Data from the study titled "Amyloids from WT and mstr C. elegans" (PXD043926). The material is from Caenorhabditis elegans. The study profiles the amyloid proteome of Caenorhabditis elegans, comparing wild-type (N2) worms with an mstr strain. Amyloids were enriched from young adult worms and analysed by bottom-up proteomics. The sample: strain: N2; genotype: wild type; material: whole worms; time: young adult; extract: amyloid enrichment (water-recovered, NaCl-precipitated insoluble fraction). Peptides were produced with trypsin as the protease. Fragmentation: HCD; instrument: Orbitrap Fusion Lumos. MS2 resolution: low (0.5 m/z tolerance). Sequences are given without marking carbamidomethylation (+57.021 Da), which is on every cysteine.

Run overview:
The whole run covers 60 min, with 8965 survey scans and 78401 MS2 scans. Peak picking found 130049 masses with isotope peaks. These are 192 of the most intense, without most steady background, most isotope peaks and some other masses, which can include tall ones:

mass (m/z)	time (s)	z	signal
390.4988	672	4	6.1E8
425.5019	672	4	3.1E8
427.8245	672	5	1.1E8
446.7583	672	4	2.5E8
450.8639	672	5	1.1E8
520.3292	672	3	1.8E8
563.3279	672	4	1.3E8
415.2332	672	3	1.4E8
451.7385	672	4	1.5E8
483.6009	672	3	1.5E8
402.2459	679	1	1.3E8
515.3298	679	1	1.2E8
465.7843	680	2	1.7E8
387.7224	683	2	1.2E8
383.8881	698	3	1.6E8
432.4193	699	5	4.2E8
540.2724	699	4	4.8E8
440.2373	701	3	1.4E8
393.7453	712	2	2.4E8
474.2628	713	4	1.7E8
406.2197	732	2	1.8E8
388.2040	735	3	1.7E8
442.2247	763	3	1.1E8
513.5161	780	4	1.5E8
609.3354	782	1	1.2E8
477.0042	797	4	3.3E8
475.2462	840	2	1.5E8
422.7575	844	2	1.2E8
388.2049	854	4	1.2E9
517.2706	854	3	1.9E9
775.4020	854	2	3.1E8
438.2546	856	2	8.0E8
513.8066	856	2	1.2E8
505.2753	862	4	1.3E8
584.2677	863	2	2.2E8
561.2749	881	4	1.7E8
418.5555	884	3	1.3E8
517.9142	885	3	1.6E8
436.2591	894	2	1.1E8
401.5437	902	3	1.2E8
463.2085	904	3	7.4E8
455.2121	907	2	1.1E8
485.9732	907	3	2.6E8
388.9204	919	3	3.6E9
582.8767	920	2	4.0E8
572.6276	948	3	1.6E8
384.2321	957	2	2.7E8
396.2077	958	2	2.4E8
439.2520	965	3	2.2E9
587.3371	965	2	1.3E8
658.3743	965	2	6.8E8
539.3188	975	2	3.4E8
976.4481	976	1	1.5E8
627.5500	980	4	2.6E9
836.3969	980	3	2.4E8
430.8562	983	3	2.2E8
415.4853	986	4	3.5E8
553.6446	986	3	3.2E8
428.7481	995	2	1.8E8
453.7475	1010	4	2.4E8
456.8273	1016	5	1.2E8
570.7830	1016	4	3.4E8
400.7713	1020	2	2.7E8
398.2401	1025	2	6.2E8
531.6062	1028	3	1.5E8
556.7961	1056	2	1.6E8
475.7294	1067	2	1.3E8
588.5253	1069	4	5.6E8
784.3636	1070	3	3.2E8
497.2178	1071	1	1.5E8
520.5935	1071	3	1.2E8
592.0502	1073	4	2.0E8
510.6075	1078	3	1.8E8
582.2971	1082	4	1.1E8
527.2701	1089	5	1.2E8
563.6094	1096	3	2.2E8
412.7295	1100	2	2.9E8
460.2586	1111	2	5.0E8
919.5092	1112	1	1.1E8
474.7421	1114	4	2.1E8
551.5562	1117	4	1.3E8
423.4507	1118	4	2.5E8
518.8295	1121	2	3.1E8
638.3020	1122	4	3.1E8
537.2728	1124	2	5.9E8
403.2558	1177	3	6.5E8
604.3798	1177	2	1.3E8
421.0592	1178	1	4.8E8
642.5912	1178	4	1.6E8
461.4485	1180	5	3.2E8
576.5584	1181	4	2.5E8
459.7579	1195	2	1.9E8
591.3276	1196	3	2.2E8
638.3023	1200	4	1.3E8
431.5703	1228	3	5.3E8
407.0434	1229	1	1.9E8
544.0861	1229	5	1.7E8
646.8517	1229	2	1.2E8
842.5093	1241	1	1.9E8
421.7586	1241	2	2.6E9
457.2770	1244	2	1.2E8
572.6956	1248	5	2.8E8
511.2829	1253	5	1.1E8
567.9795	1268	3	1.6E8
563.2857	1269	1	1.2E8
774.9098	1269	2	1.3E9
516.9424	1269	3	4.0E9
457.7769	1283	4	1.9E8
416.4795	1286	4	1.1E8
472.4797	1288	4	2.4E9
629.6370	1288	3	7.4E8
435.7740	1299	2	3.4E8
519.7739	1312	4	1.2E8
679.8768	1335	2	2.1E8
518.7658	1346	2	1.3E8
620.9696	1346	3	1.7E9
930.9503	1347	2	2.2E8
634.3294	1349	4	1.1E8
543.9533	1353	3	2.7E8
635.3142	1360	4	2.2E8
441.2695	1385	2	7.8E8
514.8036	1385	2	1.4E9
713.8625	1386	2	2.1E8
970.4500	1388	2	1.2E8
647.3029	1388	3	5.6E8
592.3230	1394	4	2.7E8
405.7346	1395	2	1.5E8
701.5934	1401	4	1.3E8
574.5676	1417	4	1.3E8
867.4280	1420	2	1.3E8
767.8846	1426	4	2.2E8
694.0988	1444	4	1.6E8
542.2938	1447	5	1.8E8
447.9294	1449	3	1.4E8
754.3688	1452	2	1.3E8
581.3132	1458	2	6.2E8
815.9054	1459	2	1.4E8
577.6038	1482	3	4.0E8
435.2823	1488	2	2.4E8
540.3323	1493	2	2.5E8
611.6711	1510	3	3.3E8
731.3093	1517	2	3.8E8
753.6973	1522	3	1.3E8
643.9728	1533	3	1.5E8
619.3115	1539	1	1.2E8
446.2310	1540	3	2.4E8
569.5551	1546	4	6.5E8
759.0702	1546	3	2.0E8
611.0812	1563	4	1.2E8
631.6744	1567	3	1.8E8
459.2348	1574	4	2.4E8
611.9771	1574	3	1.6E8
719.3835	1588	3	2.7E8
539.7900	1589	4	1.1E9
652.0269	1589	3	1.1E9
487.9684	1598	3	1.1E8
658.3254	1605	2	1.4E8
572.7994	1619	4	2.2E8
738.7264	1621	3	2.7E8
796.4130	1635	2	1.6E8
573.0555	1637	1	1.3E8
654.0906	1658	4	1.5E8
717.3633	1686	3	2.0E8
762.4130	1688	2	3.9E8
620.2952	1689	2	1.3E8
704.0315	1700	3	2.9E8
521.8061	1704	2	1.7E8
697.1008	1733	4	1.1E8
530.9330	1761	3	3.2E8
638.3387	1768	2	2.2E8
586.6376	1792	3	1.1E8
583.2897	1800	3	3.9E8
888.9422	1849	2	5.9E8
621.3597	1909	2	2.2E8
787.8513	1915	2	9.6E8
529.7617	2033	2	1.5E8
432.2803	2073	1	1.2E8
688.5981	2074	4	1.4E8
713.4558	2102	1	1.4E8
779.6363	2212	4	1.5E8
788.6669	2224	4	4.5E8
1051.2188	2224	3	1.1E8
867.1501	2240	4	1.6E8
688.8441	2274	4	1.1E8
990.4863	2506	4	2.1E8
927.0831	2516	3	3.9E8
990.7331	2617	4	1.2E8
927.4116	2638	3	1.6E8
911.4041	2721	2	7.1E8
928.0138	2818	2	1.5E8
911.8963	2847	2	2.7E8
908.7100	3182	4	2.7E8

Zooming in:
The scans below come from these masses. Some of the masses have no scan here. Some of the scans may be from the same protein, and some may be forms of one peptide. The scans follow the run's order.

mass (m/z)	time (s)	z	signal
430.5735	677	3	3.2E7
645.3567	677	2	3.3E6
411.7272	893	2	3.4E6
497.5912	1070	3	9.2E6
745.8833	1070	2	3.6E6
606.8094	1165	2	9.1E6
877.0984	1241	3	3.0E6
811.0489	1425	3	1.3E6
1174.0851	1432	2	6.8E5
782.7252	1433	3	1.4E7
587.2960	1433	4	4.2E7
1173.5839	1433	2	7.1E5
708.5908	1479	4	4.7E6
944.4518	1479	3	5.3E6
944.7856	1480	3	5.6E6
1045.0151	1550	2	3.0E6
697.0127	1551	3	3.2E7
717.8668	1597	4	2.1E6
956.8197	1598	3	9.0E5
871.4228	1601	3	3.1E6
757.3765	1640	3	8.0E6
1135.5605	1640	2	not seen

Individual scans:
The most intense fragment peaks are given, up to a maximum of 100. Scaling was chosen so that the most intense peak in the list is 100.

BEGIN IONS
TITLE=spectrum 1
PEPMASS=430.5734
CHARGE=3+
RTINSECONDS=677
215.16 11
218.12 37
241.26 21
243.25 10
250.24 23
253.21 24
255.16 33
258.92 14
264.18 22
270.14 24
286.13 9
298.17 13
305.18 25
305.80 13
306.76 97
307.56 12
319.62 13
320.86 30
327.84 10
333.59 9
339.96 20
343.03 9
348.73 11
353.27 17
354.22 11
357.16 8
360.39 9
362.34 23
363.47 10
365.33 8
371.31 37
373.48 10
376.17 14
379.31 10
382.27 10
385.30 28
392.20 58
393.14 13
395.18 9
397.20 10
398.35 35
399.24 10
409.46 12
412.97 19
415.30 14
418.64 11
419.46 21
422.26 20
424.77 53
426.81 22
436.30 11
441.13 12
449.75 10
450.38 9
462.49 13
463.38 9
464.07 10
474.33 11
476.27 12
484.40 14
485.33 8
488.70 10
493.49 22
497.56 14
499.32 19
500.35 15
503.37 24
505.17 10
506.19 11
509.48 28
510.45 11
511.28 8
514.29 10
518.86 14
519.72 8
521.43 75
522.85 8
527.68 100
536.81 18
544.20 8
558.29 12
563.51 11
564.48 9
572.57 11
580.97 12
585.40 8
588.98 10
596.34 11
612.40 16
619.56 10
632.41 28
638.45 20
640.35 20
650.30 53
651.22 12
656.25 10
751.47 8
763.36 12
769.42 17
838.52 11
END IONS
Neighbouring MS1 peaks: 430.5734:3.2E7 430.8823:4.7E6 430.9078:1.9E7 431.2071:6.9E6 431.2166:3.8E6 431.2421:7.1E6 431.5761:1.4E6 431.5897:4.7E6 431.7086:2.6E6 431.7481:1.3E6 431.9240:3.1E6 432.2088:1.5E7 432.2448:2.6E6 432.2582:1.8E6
Candidate: LRKELEESSAK
How sure: confident
Alternative assignments: none
From: Myosin-4 (unc-54, P02566)
Annotation: 521.43 y5+; 392.20 y4+; 650.30 y6+; 424.77 precursor-H2O+++; 218.12 y2+; 398.35 b3+; 320.86 b5++; 385.30 b6++; 305.18 y3+; 270.14 b2+; 493.49 b8++; 640.35 b5+; 536.81 b9++; 769.42 b6+; 393.14 y4+ isotope; 763.36 y7+; 651.22 y6+ isotope; 399.24 b3+ isotope; 449.75 b7++; 588.98 y10++; 751.47 b6-H2O+

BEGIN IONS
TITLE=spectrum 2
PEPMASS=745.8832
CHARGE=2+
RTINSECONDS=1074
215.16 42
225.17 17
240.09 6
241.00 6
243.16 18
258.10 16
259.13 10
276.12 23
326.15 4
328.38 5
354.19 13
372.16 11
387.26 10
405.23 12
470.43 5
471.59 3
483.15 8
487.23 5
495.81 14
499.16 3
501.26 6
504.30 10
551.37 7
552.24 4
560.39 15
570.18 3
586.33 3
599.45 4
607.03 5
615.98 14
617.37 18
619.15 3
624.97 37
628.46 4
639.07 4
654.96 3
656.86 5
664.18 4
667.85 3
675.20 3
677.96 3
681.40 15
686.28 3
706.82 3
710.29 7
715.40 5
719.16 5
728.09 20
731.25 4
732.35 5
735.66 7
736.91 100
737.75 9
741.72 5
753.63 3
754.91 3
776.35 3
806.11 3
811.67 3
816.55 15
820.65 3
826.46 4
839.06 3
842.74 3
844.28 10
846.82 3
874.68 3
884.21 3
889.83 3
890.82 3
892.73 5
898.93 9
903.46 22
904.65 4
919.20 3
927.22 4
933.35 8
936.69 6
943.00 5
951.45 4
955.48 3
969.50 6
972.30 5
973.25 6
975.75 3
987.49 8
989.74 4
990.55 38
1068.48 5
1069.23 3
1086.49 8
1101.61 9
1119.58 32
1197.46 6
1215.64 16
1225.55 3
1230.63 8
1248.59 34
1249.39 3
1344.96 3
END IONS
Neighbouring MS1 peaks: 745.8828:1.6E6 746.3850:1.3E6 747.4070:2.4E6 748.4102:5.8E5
Candidate: ELEESSAKLVEEK
How sure: confident
Alternative assignments: none
From: Myosin-4 (unc-54, P02566)
Annotation: 736.91 precursor-H2O++; 215.16 a2+; 990.55 y9+; 624.97 y11++; 1248.59 y11+; 1119.58 y10+; 276.12 y2+; 903.46 y8+; 617.37 y5+; 243.16 b2+; 225.17 b2-H2O+; 1215.64 b11+; 258.10 y2-H2O+; 816.55 y7+; 560.39 y10++ or a5+; 681.40 y12++; 615.98 y11-H2O++; 495.81 y9++; 354.19 b3-H2O+; 405.23 y3+; 372.16 b3+; 387.26 y3-H2O+; 504.30 y4+; 1101.61 y10-H2O+; 1086.49 b10+; 483.15 b4-H2O+; 987.49 b9+; 1230.63 y11-H2O+; 501.26 b4+; 969.50 b9-H2O+; 1068.48 b10-H2O+; 487.23 y4-NH3+; 904.65 y8+ isotope; 675.20 b6+; 570.18 b5-H2O+

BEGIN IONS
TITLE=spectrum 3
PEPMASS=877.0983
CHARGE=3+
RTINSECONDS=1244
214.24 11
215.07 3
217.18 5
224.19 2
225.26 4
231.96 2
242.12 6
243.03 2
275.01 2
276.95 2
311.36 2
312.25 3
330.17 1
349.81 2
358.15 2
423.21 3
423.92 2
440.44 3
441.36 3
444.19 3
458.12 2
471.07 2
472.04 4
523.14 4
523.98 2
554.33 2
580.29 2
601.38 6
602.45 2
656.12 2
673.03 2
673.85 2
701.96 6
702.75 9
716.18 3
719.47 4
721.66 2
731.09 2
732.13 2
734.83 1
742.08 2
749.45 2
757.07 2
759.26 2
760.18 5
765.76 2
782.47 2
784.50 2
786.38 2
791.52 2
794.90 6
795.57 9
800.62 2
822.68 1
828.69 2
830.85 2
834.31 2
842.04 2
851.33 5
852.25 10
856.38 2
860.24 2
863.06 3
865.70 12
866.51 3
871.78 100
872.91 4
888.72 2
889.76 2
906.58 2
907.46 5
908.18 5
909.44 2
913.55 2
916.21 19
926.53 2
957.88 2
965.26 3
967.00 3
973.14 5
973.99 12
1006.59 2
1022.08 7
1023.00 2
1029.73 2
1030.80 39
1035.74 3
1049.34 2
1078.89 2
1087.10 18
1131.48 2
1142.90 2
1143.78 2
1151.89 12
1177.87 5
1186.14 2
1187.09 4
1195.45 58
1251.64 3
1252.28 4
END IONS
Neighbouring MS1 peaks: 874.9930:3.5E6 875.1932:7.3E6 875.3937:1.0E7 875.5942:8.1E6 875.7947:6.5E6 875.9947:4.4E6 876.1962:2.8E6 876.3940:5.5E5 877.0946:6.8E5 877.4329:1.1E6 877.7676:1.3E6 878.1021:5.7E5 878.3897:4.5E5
Candidate: QLSELNDQLADNEDRTADVQRAK
How sure: confident
Alternative assignments: none
From: Myosin-4 (unc-54, P02566)
Annotation: 214.24 a2+; 242.12 b2+; 701.96 y12++; 794.90 y14++; 601.38 y5+; 851.33 y15++; 973.14 y17++; 312.25 b3-NH3+; 602.45 y5+ isotope

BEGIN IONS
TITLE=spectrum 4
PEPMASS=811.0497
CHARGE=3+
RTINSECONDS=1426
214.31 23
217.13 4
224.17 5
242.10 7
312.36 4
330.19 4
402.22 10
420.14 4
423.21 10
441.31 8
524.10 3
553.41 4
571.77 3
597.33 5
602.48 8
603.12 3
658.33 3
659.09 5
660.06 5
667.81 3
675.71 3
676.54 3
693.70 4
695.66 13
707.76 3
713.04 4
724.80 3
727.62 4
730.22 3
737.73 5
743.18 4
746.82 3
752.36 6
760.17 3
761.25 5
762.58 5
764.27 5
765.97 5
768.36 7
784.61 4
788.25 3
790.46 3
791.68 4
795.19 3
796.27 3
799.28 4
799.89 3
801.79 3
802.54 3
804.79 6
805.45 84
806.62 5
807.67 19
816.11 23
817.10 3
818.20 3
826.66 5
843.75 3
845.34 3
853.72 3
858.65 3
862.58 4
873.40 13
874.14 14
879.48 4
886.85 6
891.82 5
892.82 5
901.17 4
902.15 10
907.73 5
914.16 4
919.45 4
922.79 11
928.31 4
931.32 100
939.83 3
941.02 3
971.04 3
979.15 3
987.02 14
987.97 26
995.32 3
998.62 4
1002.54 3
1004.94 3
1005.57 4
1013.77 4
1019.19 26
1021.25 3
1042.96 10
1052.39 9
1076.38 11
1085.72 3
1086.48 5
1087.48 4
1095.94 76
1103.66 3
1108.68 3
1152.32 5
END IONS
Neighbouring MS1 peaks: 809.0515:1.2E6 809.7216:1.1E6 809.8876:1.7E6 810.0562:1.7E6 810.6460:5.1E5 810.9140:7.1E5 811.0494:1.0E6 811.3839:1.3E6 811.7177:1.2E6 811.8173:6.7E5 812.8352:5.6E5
Candidate: QLSELNDQLADN(deam)EDRTADVQR
How sure: tentative
Alternative assignments: QLSELN(deam)DQLADNEDRTADVQR - doubtful
Localization is not certain.
From: Myosin-4 (unc-54, P02566)
Annotation for the leading candidate: 931.32 y16++; 805.45 precursor-H2O+++; 1095.94 y19++; 214.31 a2+; 807.67 y14-H2O++; 874.14 y15++; 695.66 y12++ or y18-H2O+++; 922.79 b16++; 402.22 y3+; 1042.96 y18-H2O++; 423.21 y7++; 1052.39 y18++; 242.10 b2+

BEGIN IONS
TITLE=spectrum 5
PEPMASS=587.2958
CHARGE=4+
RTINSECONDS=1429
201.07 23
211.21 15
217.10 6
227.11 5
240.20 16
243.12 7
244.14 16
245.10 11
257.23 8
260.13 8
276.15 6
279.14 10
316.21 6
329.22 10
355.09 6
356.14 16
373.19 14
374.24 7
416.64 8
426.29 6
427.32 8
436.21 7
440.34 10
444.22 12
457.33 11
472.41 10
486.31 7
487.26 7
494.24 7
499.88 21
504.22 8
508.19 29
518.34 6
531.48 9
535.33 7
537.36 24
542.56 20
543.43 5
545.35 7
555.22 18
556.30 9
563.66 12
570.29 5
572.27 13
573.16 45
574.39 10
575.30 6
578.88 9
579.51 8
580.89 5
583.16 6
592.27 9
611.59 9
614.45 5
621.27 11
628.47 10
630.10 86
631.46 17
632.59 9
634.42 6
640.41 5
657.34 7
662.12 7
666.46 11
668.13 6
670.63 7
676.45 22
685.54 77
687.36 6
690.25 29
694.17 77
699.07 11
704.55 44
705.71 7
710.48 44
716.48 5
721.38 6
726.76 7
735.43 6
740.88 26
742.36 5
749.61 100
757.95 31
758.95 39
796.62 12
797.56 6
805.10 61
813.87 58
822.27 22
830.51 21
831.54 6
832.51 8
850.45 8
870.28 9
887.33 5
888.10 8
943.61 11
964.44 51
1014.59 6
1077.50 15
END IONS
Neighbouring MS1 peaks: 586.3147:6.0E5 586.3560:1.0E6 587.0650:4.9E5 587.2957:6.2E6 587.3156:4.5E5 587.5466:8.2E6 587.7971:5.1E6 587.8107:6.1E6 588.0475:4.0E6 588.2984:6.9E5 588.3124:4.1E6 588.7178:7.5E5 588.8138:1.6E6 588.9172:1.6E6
Candidate: SLQDEMQQQDEAIAKLNKEK
How sure: confident
Alternative assignments: none
From: Myosin-4 (unc-54, P02566)
Annotation: 630.10 y11++; 694.17 y12++; 573.16 b5+; 758.95 b13++; 757.95 y13++; 201.07 b2+; 822.27 y14++; 830.51 y7+; 555.22 b5-H2O+; 631.46 y5+; 572.27 y10++; 444.22 b4+; 943.61 y8+; 472.41 y8++; 329.22 b3+; 592.27 y15+++; 832.51 b7+; 1014.59 y9+; 276.15 y2+; 687.36 b6-NH3+; 518.34 y4+; 426.29 b4-H2O+; 831.54 y7+ isotope

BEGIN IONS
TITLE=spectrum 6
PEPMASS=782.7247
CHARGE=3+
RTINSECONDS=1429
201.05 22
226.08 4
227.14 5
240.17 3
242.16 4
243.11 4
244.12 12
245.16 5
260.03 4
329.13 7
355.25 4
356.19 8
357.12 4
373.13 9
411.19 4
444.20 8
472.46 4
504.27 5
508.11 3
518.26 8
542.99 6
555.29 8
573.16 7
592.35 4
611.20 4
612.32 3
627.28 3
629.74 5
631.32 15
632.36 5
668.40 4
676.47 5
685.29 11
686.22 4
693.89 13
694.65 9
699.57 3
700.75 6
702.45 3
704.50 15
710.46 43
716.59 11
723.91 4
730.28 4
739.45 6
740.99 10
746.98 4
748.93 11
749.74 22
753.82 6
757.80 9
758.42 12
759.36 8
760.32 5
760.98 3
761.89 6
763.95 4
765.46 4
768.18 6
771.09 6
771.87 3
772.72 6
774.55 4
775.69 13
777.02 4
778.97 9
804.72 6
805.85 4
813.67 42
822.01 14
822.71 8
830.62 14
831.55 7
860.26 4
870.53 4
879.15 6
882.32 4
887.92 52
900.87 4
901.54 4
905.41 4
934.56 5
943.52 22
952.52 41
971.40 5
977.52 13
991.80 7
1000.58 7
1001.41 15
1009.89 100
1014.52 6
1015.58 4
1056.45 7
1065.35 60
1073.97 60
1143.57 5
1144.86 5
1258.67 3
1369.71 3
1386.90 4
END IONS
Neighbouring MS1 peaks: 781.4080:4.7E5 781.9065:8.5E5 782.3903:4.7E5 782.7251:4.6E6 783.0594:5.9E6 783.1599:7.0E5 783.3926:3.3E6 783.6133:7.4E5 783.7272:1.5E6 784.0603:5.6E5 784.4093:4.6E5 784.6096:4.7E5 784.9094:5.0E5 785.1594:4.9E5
Same neutral mass as scan 5, in a different charge state and at about the same time. The peaks in common include that scan's y4+, y5+, y7+, y8+, y9+, y12++, y13++ and y14++.
Candidate: SLQDEMQQQDEAIAKLNKEK
How sure: confident
Alternative assignments: none
From: Myosin-4 (unc-54, P02566)
Annotation: 1009.89 y17++; 1073.97 y18++; 887.92 y15++; 749.74 b13-H2O++; 943.52 y8+; 201.05 b2+; 631.32 y5+; 830.62 y7+; 822.01 y14++; 693.89 y12++; 748.93 y13-H2O++; 757.80 y13++; 555.29 b5-H2O+; 518.26 y4+; 444.20 b4+; 573.16 b5+; 329.13 b3+; 831.55 y7+ isotope; 1014.52 y9+; 632.36 y5+ isotope; 1143.57 y10+; 1015.58 y9+ isotope; 1258.67 y11+

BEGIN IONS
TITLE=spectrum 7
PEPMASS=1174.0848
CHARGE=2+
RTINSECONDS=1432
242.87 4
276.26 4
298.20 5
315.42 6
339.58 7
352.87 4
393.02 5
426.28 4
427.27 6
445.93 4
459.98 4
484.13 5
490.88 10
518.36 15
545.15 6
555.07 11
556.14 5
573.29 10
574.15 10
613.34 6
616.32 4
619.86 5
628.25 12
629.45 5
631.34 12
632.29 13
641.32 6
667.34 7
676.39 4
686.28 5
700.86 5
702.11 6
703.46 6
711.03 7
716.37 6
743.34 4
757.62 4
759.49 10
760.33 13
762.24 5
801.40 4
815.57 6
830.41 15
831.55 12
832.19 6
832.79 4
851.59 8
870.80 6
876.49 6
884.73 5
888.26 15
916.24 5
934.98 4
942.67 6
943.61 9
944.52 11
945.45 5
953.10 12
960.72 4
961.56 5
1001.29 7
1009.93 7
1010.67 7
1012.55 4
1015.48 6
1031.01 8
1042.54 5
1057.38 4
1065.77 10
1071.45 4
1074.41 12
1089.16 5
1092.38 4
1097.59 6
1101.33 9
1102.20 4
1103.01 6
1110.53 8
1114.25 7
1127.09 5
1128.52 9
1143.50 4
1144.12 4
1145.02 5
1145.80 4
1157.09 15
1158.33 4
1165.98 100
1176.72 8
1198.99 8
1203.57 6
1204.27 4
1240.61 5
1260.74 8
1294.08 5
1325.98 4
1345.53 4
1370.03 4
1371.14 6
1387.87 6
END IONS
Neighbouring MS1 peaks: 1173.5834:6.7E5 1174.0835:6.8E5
Candidate: SLQDEMQQQDEAIAKLNKEK as its M+1 isotope
How sure: fairly confident
Alternative assignments: none
From: Myosin-4 (unc-54, P02566)
Annotation: 518.36 y4+; 830.41 y7+; 631.34 y5+; 759.49 y6+; 573.29 b5+; 943.61 y8+; 427.27 b4-NH3+; 613.34 y5-H2O+; 1203.57 b10+; 1240.61 y11-H2O+; 686.28 b6-H2O+; 426.28 b4-H2O+; 676.39 a6+; 276.26 y2+; 1071.45 b9-NH3+

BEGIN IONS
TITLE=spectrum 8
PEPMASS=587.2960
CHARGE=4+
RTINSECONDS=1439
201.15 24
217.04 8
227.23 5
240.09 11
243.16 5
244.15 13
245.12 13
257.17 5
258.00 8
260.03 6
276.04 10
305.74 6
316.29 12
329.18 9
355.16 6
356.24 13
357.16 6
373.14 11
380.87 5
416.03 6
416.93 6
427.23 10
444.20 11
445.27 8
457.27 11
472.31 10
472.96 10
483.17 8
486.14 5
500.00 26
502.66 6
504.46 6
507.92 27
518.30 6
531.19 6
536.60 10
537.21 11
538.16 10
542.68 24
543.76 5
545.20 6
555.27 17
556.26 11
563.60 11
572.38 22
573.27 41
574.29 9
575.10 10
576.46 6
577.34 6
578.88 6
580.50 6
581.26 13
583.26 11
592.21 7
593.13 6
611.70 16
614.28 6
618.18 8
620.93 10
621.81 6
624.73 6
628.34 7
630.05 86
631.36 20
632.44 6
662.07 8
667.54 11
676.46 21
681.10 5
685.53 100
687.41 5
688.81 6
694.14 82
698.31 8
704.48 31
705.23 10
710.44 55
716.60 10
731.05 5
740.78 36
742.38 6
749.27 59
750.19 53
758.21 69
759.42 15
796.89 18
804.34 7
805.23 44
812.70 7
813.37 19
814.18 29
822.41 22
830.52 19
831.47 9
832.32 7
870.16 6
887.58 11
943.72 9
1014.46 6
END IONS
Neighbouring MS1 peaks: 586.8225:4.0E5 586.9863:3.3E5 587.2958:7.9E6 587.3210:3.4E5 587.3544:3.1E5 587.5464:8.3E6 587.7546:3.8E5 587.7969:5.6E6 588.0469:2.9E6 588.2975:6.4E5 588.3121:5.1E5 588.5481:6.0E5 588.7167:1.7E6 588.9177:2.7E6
Same precursor as scan 5 and at about the same time. The peaks in common include that scan's y5+, y7+, y8++, y10++, y11++, y12++, y13++ and y14++.
Candidate: SLQDEMQQQDEAIAKLNKEK
How sure: confident
Alternative assignments: none
From: Myosin-4 (unc-54, P02566)
Annotation: 630.05 y11++; 694.14 y12++; 758.21 y13++; 573.27 b5+; 507.92 y9++; 201.15 b2+; 572.38 y10++; 822.41 y14++; 631.36 y5+; 830.52 y7+; 555.27 b5-H2O+; 316.29 y5++; 887.58 y15++; 444.20 b4+; 276.04 y2+; 427.23 b4-NH3+; 472.31 y8++; 329.18 b3+; 831.47 y7+ isotope; 574.29 b5+ isotope; 943.72 y8+ or y16-NH3++; 632.44 y5+ isotope; 518.30 y4+

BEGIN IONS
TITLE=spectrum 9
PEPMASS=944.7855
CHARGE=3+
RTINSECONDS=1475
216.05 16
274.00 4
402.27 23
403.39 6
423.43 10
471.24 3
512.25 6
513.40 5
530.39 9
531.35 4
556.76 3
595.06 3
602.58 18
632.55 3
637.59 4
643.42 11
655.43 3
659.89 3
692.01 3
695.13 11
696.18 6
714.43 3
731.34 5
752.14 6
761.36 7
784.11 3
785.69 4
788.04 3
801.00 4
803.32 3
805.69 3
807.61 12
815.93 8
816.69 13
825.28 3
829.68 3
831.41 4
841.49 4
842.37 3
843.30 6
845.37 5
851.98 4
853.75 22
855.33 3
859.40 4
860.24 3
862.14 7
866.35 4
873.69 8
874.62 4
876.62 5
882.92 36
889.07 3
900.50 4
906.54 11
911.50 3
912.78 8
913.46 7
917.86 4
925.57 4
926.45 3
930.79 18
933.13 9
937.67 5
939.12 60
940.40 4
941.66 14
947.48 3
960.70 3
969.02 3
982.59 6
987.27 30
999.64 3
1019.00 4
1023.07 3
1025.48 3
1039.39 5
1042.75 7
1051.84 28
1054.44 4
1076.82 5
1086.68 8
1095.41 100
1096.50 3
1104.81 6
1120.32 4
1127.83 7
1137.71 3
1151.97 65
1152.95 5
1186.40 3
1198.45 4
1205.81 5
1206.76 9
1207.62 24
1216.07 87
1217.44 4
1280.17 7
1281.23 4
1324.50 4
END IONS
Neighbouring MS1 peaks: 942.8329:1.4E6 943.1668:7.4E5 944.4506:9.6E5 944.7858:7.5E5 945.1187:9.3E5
Candidate: DASKQLSELNDQLADNEDRTADVQR as its M+1 isotope
How sure: tentative
Alternative assignments: DASKQLSELNDQ(deam)LADNEDRTADVQR - doubtful; DASKQLSELN(deam)DQLADNEDRTADVQR - doubtful; DASKQLSELNDQLADN(deam)EDRTADVQR - doubtful
The extra dalton could be deamidation or an isotope peak.
From: Myosin-4 (unc-54, P02566)
Annotation for the leading candidate: 1095.41 y19++; 1151.97 y20++; 882.92 y23+++; 987.27 y17++; 1051.84 y18++; 402.27 y3+ or b4+; 853.75 y22+++; 930.79 y16++; 602.58 y10++; 643.42 b6+; 906.54 y24+++; 423.43 y7++; 530.39 b5+; 1206.76 b22-H2O++ or y21-H2O++; 815.93 y14++; 1086.68 b10+; 841.49 b8-H2O+; 531.35 b5+ isotope; 859.40 b8+

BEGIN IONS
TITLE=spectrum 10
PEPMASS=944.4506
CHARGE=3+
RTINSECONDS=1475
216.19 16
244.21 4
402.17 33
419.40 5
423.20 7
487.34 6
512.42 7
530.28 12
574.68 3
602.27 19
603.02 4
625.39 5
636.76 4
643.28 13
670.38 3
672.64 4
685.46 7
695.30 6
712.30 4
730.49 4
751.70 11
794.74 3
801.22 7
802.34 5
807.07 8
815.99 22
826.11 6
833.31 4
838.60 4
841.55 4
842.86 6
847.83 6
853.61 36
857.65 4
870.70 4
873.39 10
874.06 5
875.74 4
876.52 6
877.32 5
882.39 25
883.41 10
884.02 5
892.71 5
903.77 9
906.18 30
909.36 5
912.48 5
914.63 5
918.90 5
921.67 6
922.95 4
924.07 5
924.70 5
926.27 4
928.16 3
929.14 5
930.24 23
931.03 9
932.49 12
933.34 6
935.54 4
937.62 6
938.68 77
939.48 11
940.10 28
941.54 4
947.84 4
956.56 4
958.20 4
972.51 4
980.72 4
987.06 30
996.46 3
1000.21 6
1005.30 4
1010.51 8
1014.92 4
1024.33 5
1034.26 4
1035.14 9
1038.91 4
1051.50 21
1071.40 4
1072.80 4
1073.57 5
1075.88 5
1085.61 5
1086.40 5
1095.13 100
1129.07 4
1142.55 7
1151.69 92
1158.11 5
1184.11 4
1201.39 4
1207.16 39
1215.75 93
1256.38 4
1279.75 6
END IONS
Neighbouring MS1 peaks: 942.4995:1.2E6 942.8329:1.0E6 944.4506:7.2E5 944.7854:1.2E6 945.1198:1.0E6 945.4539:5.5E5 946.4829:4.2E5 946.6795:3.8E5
Candidate: DASKQLSELNDQLADNEDRTADVQR
How sure: confident
Alternative assignments: none
From: Myosin-4 (unc-54, P02566)
Annotation: 1095.13 y19++; 1215.75 y21++ or b22++; 1151.69 y20++; 938.68 precursor-H2O+++; 853.61 y22+++; 402.17 y3+ or b4+; 906.18 y24+++; 987.06 y17++; 882.39 y23+++; 930.24 y16++; 815.99 y14++; 1051.50 y18++; 602.27 y10++; 643.28 b6+; 530.28 b5+; 751.70 y13++; 873.39 y15++; 807.07 y14-H2O++; 1279.75 y22++; 972.51 b9+; 1201.39 b11+

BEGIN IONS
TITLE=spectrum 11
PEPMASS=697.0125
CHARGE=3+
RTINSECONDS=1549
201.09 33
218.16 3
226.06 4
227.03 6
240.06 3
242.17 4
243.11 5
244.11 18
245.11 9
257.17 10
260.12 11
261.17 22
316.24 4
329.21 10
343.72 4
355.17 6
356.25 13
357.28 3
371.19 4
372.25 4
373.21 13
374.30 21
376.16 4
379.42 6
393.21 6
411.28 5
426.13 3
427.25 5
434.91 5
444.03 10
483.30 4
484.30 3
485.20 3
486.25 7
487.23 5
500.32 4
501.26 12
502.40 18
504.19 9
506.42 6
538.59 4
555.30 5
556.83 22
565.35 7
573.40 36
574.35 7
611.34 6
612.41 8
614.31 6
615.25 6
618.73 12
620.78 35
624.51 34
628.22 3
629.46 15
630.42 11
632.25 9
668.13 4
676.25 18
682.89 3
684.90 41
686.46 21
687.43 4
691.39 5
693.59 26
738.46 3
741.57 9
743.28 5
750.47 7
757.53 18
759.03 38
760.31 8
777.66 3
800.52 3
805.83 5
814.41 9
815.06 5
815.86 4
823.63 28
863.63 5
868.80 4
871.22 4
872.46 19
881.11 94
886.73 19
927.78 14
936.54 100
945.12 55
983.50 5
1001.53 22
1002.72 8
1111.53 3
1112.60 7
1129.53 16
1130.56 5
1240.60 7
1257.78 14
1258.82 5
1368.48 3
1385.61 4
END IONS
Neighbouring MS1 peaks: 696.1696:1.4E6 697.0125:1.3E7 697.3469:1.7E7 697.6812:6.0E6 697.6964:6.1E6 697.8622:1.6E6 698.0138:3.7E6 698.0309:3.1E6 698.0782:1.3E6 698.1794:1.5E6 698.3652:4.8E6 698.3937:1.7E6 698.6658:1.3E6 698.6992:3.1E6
Against scan 6, the neutral mass is about 257.14 Da lighter. Shared peaks include that scan's b2+ and b3+. Moved by the same mass: that scan's y4+ to 261.17 (y2+ here), y5+ to 374.30 (y3+ here), y7+ to 573.40 (y5+ here), y8+ to 686.46 (y6+ here), y9+ to 757.53 (y7+ here).
Candidate: SLQDEMQQQDEAIAKLNK
How sure: confident
Alternative assignments: none
From: Myosin-4 (unc-54, P02566)
Annotation: 881.11 y15++; 945.12 y16++; 759.03 y13++ or b13++; 573.40 y5+; 201.09 b2+; 823.63 y14++; 693.59 y12++; 261.17 y2+; 1001.53 y9+ or y17++; 686.46 y6+; 374.30 y3+; 886.73 y8+; 757.53 y7+; 502.40 y4+; 244.11 y2-NH3+; 1129.53 y10+; 629.46 y11++; 1257.78 y11+; 356.25 y3-H2O+; 501.26 y9++; 329.21 b3+; 444.03 y8++; 814.41 b7-H2O+ or y14-H2O++; 574.35 y5+ isotope; 1112.60 y10-NH3+; 565.35 y10++; 1258.82 y11+ isotope; 1130.56 y10+ isotope; 427.25 b4-NH3+; 687.43 y6+ isotope

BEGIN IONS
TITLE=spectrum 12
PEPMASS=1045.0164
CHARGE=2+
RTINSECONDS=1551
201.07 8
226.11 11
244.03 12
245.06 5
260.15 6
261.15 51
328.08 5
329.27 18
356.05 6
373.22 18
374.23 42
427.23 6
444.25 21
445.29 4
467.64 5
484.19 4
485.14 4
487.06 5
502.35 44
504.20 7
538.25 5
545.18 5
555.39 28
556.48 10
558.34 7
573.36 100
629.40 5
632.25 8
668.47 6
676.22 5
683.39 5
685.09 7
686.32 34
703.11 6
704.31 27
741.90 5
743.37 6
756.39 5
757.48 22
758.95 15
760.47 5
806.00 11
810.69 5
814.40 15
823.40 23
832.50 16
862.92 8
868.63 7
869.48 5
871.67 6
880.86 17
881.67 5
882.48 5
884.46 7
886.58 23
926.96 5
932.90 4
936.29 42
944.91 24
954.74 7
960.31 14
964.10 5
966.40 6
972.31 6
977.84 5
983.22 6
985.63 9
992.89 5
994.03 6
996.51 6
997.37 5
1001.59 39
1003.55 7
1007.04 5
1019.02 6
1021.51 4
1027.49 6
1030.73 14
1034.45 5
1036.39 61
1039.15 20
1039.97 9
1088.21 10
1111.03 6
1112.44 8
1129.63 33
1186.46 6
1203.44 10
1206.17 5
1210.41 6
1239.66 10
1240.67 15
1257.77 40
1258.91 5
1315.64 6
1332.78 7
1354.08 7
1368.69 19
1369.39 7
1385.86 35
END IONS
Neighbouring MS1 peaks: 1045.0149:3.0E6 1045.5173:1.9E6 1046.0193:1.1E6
Same neutral mass as scan 11, at another charge and at about the same time. Recurring here: that scan's y7+, y8+, y10+, y11+, y11++, y14++, y15++ and y16++.
Candidate: SLQDEMQQQDEAIAKLNK
How sure: confident
Alternative assignments: none
From: Myosin-4 (unc-54, P02566)
Annotation: 573.36 y5+; 1036.39 precursor-H2O++; 261.15 y2+; 502.35 y4+; 374.23 y3+; 1257.77 y11+; 1001.59 y9+; 1385.86 y12+; 686.32 b6-H2O+; 1129.63 y10+; 555.39 y5-H2O+; 704.31 b6+; 944.91 y16++; 823.40 y14++; 886.58 y8+; 757.48 y7+; 444.25 b4+; 1368.69 y12-NH3+; 329.27 b3+; 880.86 y15++; 832.50 b7+; 814.40 b7-H2O+; 1240.67 y11-NH3+; 758.95 y13++; 960.31 b8+; 556.48 y5-H2O+ isotope; 1239.66 y11-H2O+; 1203.44 b10+; 201.07 b2+; 868.63 y8-H2O+; 427.23 b4-NH3+; 668.47 y6-H2O+; 1186.46 b10-NH3+; 1258.91 y11+ isotope; 676.22 a6+; 629.40 y11++; 545.18 a5+; 445.29 b4+ isotope

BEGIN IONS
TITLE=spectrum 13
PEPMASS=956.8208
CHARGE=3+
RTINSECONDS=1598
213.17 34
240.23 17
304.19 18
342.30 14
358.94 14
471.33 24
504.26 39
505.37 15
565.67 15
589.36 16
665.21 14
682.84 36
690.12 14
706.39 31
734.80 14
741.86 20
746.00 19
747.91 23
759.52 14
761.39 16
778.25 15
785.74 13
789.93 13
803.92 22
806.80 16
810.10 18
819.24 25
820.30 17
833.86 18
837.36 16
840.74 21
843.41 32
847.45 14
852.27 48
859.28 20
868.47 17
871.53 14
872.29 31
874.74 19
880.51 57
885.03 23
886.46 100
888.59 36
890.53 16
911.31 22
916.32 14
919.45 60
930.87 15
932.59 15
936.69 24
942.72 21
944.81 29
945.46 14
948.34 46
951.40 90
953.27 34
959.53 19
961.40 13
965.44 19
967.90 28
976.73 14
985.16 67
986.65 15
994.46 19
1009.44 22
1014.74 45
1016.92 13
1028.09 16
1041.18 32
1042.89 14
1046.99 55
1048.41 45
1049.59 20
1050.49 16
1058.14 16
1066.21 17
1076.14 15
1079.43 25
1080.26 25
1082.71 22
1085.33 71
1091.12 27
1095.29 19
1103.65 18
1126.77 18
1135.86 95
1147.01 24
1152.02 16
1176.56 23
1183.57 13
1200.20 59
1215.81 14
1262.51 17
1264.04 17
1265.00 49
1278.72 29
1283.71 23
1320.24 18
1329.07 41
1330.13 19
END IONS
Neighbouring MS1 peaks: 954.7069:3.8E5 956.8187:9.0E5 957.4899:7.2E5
Candidate: LVEEKTSLFTNLESTKTQLSDAEER
How sure: confident
Alternative assignments: none
From: Myosin-4 (unc-54, P02566)
Annotation: 886.46 y23+++; 1135.86 y20++; 1085.33 y19++; 985.16 y17++; 919.45 y24+++; 1048.41 y9+; 1329.07 y23++; 504.26 y4+; 682.84 y12++; 213.17 b2+; 843.41 y22+++; 706.39 y6+; 819.24 y7+; 471.33 b4+; 1176.56 y10+; 911.31 b16++ or y16++; 803.92 y14++; 1049.59 y9+ isotope; 304.19 y2+; 820.30 y7+ isotope; 505.37 y4+ isotope; 342.30 b3+

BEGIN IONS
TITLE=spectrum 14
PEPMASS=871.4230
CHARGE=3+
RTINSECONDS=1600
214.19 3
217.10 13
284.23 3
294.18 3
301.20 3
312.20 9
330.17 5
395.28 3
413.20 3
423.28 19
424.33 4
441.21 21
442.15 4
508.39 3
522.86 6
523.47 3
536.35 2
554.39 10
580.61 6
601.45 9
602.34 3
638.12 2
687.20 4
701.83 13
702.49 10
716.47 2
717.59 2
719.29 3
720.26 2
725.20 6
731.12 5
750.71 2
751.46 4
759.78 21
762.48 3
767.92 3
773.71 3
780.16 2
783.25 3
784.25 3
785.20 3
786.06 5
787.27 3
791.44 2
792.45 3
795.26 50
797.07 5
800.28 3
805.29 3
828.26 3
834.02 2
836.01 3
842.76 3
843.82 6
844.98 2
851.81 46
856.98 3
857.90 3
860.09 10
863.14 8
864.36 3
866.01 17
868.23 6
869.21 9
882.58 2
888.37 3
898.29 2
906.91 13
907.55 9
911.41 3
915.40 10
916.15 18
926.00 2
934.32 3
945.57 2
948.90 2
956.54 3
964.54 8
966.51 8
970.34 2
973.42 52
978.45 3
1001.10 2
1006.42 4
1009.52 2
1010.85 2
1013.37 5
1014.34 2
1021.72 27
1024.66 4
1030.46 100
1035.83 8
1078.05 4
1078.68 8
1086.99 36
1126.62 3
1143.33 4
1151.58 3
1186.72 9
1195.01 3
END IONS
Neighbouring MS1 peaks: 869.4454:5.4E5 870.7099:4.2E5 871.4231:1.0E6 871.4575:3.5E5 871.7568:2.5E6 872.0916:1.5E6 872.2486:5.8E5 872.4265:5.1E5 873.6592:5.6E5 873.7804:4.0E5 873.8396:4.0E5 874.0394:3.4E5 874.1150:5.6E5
Relative to scan 3, this peptide measures about 17.03 Da lighter. The peaks in common include scan 3's y5+, y12++, y14++, y15++ and y17++.
Candidate: (pyro)-QLSELNDQLADNEDRTADVQRAK
How sure: confident
Alternative assignments: none
From: Myosin-4 (unc-54, P02566)
Annotation: 1030.46 y18++; 973.42 y17++; 795.26 y14++; 851.81 y15++; 1086.99 y19++; 759.78 y13++; 441.21 b4+; 423.28 b4-H2O+; 701.83 y12++; 915.40 y16++; 554.39 b5+; 312.20 b3+; 601.45 y5+; 442.15 b4+ isotope; 424.33 b4-H2O+ isotope; 1024.66 b9+; 284.23 a3+; 602.34 y5+ isotope; 783.25 b7+; 911.41 b8+; 716.47 y6+

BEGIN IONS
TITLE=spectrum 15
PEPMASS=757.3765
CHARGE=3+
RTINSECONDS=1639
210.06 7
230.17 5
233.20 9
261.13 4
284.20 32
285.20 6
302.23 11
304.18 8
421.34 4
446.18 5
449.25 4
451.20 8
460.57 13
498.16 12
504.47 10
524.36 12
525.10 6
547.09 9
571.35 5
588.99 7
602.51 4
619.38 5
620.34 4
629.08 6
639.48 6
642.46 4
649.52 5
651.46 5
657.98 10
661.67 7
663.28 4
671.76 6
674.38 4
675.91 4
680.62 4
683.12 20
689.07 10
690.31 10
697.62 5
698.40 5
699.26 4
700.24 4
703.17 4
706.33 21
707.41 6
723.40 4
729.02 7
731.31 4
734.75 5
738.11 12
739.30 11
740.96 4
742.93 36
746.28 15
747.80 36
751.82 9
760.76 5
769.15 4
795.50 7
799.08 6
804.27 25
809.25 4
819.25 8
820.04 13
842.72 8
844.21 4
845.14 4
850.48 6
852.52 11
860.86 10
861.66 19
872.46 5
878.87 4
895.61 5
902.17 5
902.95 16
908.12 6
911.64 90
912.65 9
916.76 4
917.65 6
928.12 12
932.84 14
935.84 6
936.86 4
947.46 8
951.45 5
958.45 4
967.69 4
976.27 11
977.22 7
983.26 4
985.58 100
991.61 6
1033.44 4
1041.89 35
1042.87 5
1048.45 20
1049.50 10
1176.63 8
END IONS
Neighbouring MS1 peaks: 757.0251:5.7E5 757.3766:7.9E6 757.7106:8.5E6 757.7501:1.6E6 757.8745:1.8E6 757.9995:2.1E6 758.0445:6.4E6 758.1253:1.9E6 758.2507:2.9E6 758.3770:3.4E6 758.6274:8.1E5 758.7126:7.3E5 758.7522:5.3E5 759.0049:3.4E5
Relative to scan 13, the neutral mass is about 598.33 Da lighter. Recurring here: that scan's y2+, y4+, y6+, y7+, y9+, y10+, y12++ and y14++.
Candidate: TSLFTNLESTKTQLSDAEER
How sure: confident
Alternative assignments: none
From: Myosin-4 (unc-54, P02566)
Annotation: 911.64 y16++; 747.80 y13++; 1041.89 y18++; 284.20 b3-H2O+; 804.27 y14++; 706.33 y6+; 683.12 y12++; 1048.45 y9+; 302.23 b3+; 504.47 y4+; 1049.50 y9+ isotope; 860.86 y15++; 304.18 y2+; 819.25 y7+; 947.46 y8+; 1176.63 y10+; 588.99 y10++; 639.48 y11++; 707.41 y6+ isotope; 619.38 y5+; 449.25 b4+

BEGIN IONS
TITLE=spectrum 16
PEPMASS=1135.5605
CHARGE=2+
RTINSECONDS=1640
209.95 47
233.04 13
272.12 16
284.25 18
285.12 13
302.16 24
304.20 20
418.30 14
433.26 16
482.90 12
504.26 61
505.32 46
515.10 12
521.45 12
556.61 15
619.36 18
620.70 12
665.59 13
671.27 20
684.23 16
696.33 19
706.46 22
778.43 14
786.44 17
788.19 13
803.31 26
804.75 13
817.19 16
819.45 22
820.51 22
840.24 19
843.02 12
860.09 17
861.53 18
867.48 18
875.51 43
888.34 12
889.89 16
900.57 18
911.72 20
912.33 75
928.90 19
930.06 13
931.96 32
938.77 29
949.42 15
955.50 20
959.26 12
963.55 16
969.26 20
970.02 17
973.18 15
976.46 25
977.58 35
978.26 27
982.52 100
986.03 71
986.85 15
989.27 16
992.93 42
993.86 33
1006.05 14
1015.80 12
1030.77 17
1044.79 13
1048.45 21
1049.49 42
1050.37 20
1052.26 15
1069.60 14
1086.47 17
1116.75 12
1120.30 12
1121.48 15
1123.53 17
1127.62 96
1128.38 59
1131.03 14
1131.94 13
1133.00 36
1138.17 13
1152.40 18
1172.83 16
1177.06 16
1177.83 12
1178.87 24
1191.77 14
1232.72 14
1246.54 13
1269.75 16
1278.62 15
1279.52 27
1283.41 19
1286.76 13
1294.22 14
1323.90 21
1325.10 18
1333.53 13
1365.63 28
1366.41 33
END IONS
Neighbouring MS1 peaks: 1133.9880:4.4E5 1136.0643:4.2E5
Same neutral mass as scan 15, in a different charge state and at about the same time. The peaks in common include that scan's b3+, y2+, y4+, y5+, y6+, y7+, y9+ and y16++.
Candidate: TSLFTNLESTKTQLSDAEER
How sure: confident
Alternative assignments: none
From: Myosin-4 (unc-54, P02566)
Annotation: 504.26 y4+; 976.46 b9-NH3+; 302.16 b3+; 706.46 y6+; 819.45 y7+; 1048.45 y9+; 1323.90 b12+; 911.72 y16++; 304.20 y2+; 284.25 b3-H2O+; 619.36 y5+; 1325.10 b12+ isotope; 433.26 y3+

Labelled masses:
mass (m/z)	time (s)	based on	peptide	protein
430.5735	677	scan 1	LRKELEESSAK	unc-54
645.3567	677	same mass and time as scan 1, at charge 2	LRKELEESSAK	unc-54
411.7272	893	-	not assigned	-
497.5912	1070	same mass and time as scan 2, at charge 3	ELEESSAKLVEEK	unc-54
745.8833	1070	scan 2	ELEESSAKLVEEK	unc-54
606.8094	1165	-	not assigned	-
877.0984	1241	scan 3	QLSELNDQLADNEDRTADVQRAK	unc-54
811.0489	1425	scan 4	QLSELNDQLADN(deam)EDRTADVQR (site uncertain)	unc-54
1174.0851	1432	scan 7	SLQDEMQQQDEAIAKLNKEK as its M+1 isotope	unc-54
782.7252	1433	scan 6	SLQDEMQQQDEAIAKLNKEK	unc-54
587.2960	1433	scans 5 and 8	SLQDEMQQQDEAIAKLNKEK	unc-54
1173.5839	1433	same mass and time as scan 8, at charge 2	SLQDEMQQQDEAIAKLNKEK	unc-54
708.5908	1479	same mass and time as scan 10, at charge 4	DASKQLSELNDQLADNEDRTADVQR	unc-54
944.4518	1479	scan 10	DASKQLSELNDQLADNEDRTADVQR	unc-54
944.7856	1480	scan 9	DASKQLSELNDQLADNEDRTADVQR as its M+1 isotope (uncertain)	unc-54
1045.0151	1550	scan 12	SLQDEMQQQDEAIAKLNK	unc-54
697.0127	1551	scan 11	SLQDEMQQQDEAIAKLNK	unc-54
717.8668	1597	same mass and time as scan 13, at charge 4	LVEEKTSLFTNLESTKTQLSDAEER	unc-54
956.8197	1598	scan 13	LVEEKTSLFTNLESTKTQLSDAEER	unc-54
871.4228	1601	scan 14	(pyro)-QLSELNDQLADNEDRTADVQRAK	unc-54
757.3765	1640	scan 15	TSLFTNLESTKTQLSDAEER	unc-54
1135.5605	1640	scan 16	TSLFTNLESTKTQLSDAEER	unc-54

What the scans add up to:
- Scans 1, 2, 3, 4, 5, 6, 7, 8, 9, 10, 11, 12, 13, 14, 15 and 16: 9 peptides of Myosin-4 (unc-54, P02566). These scans cover residues 878-913, 923-949 and 986-1005 of its 1963 residues.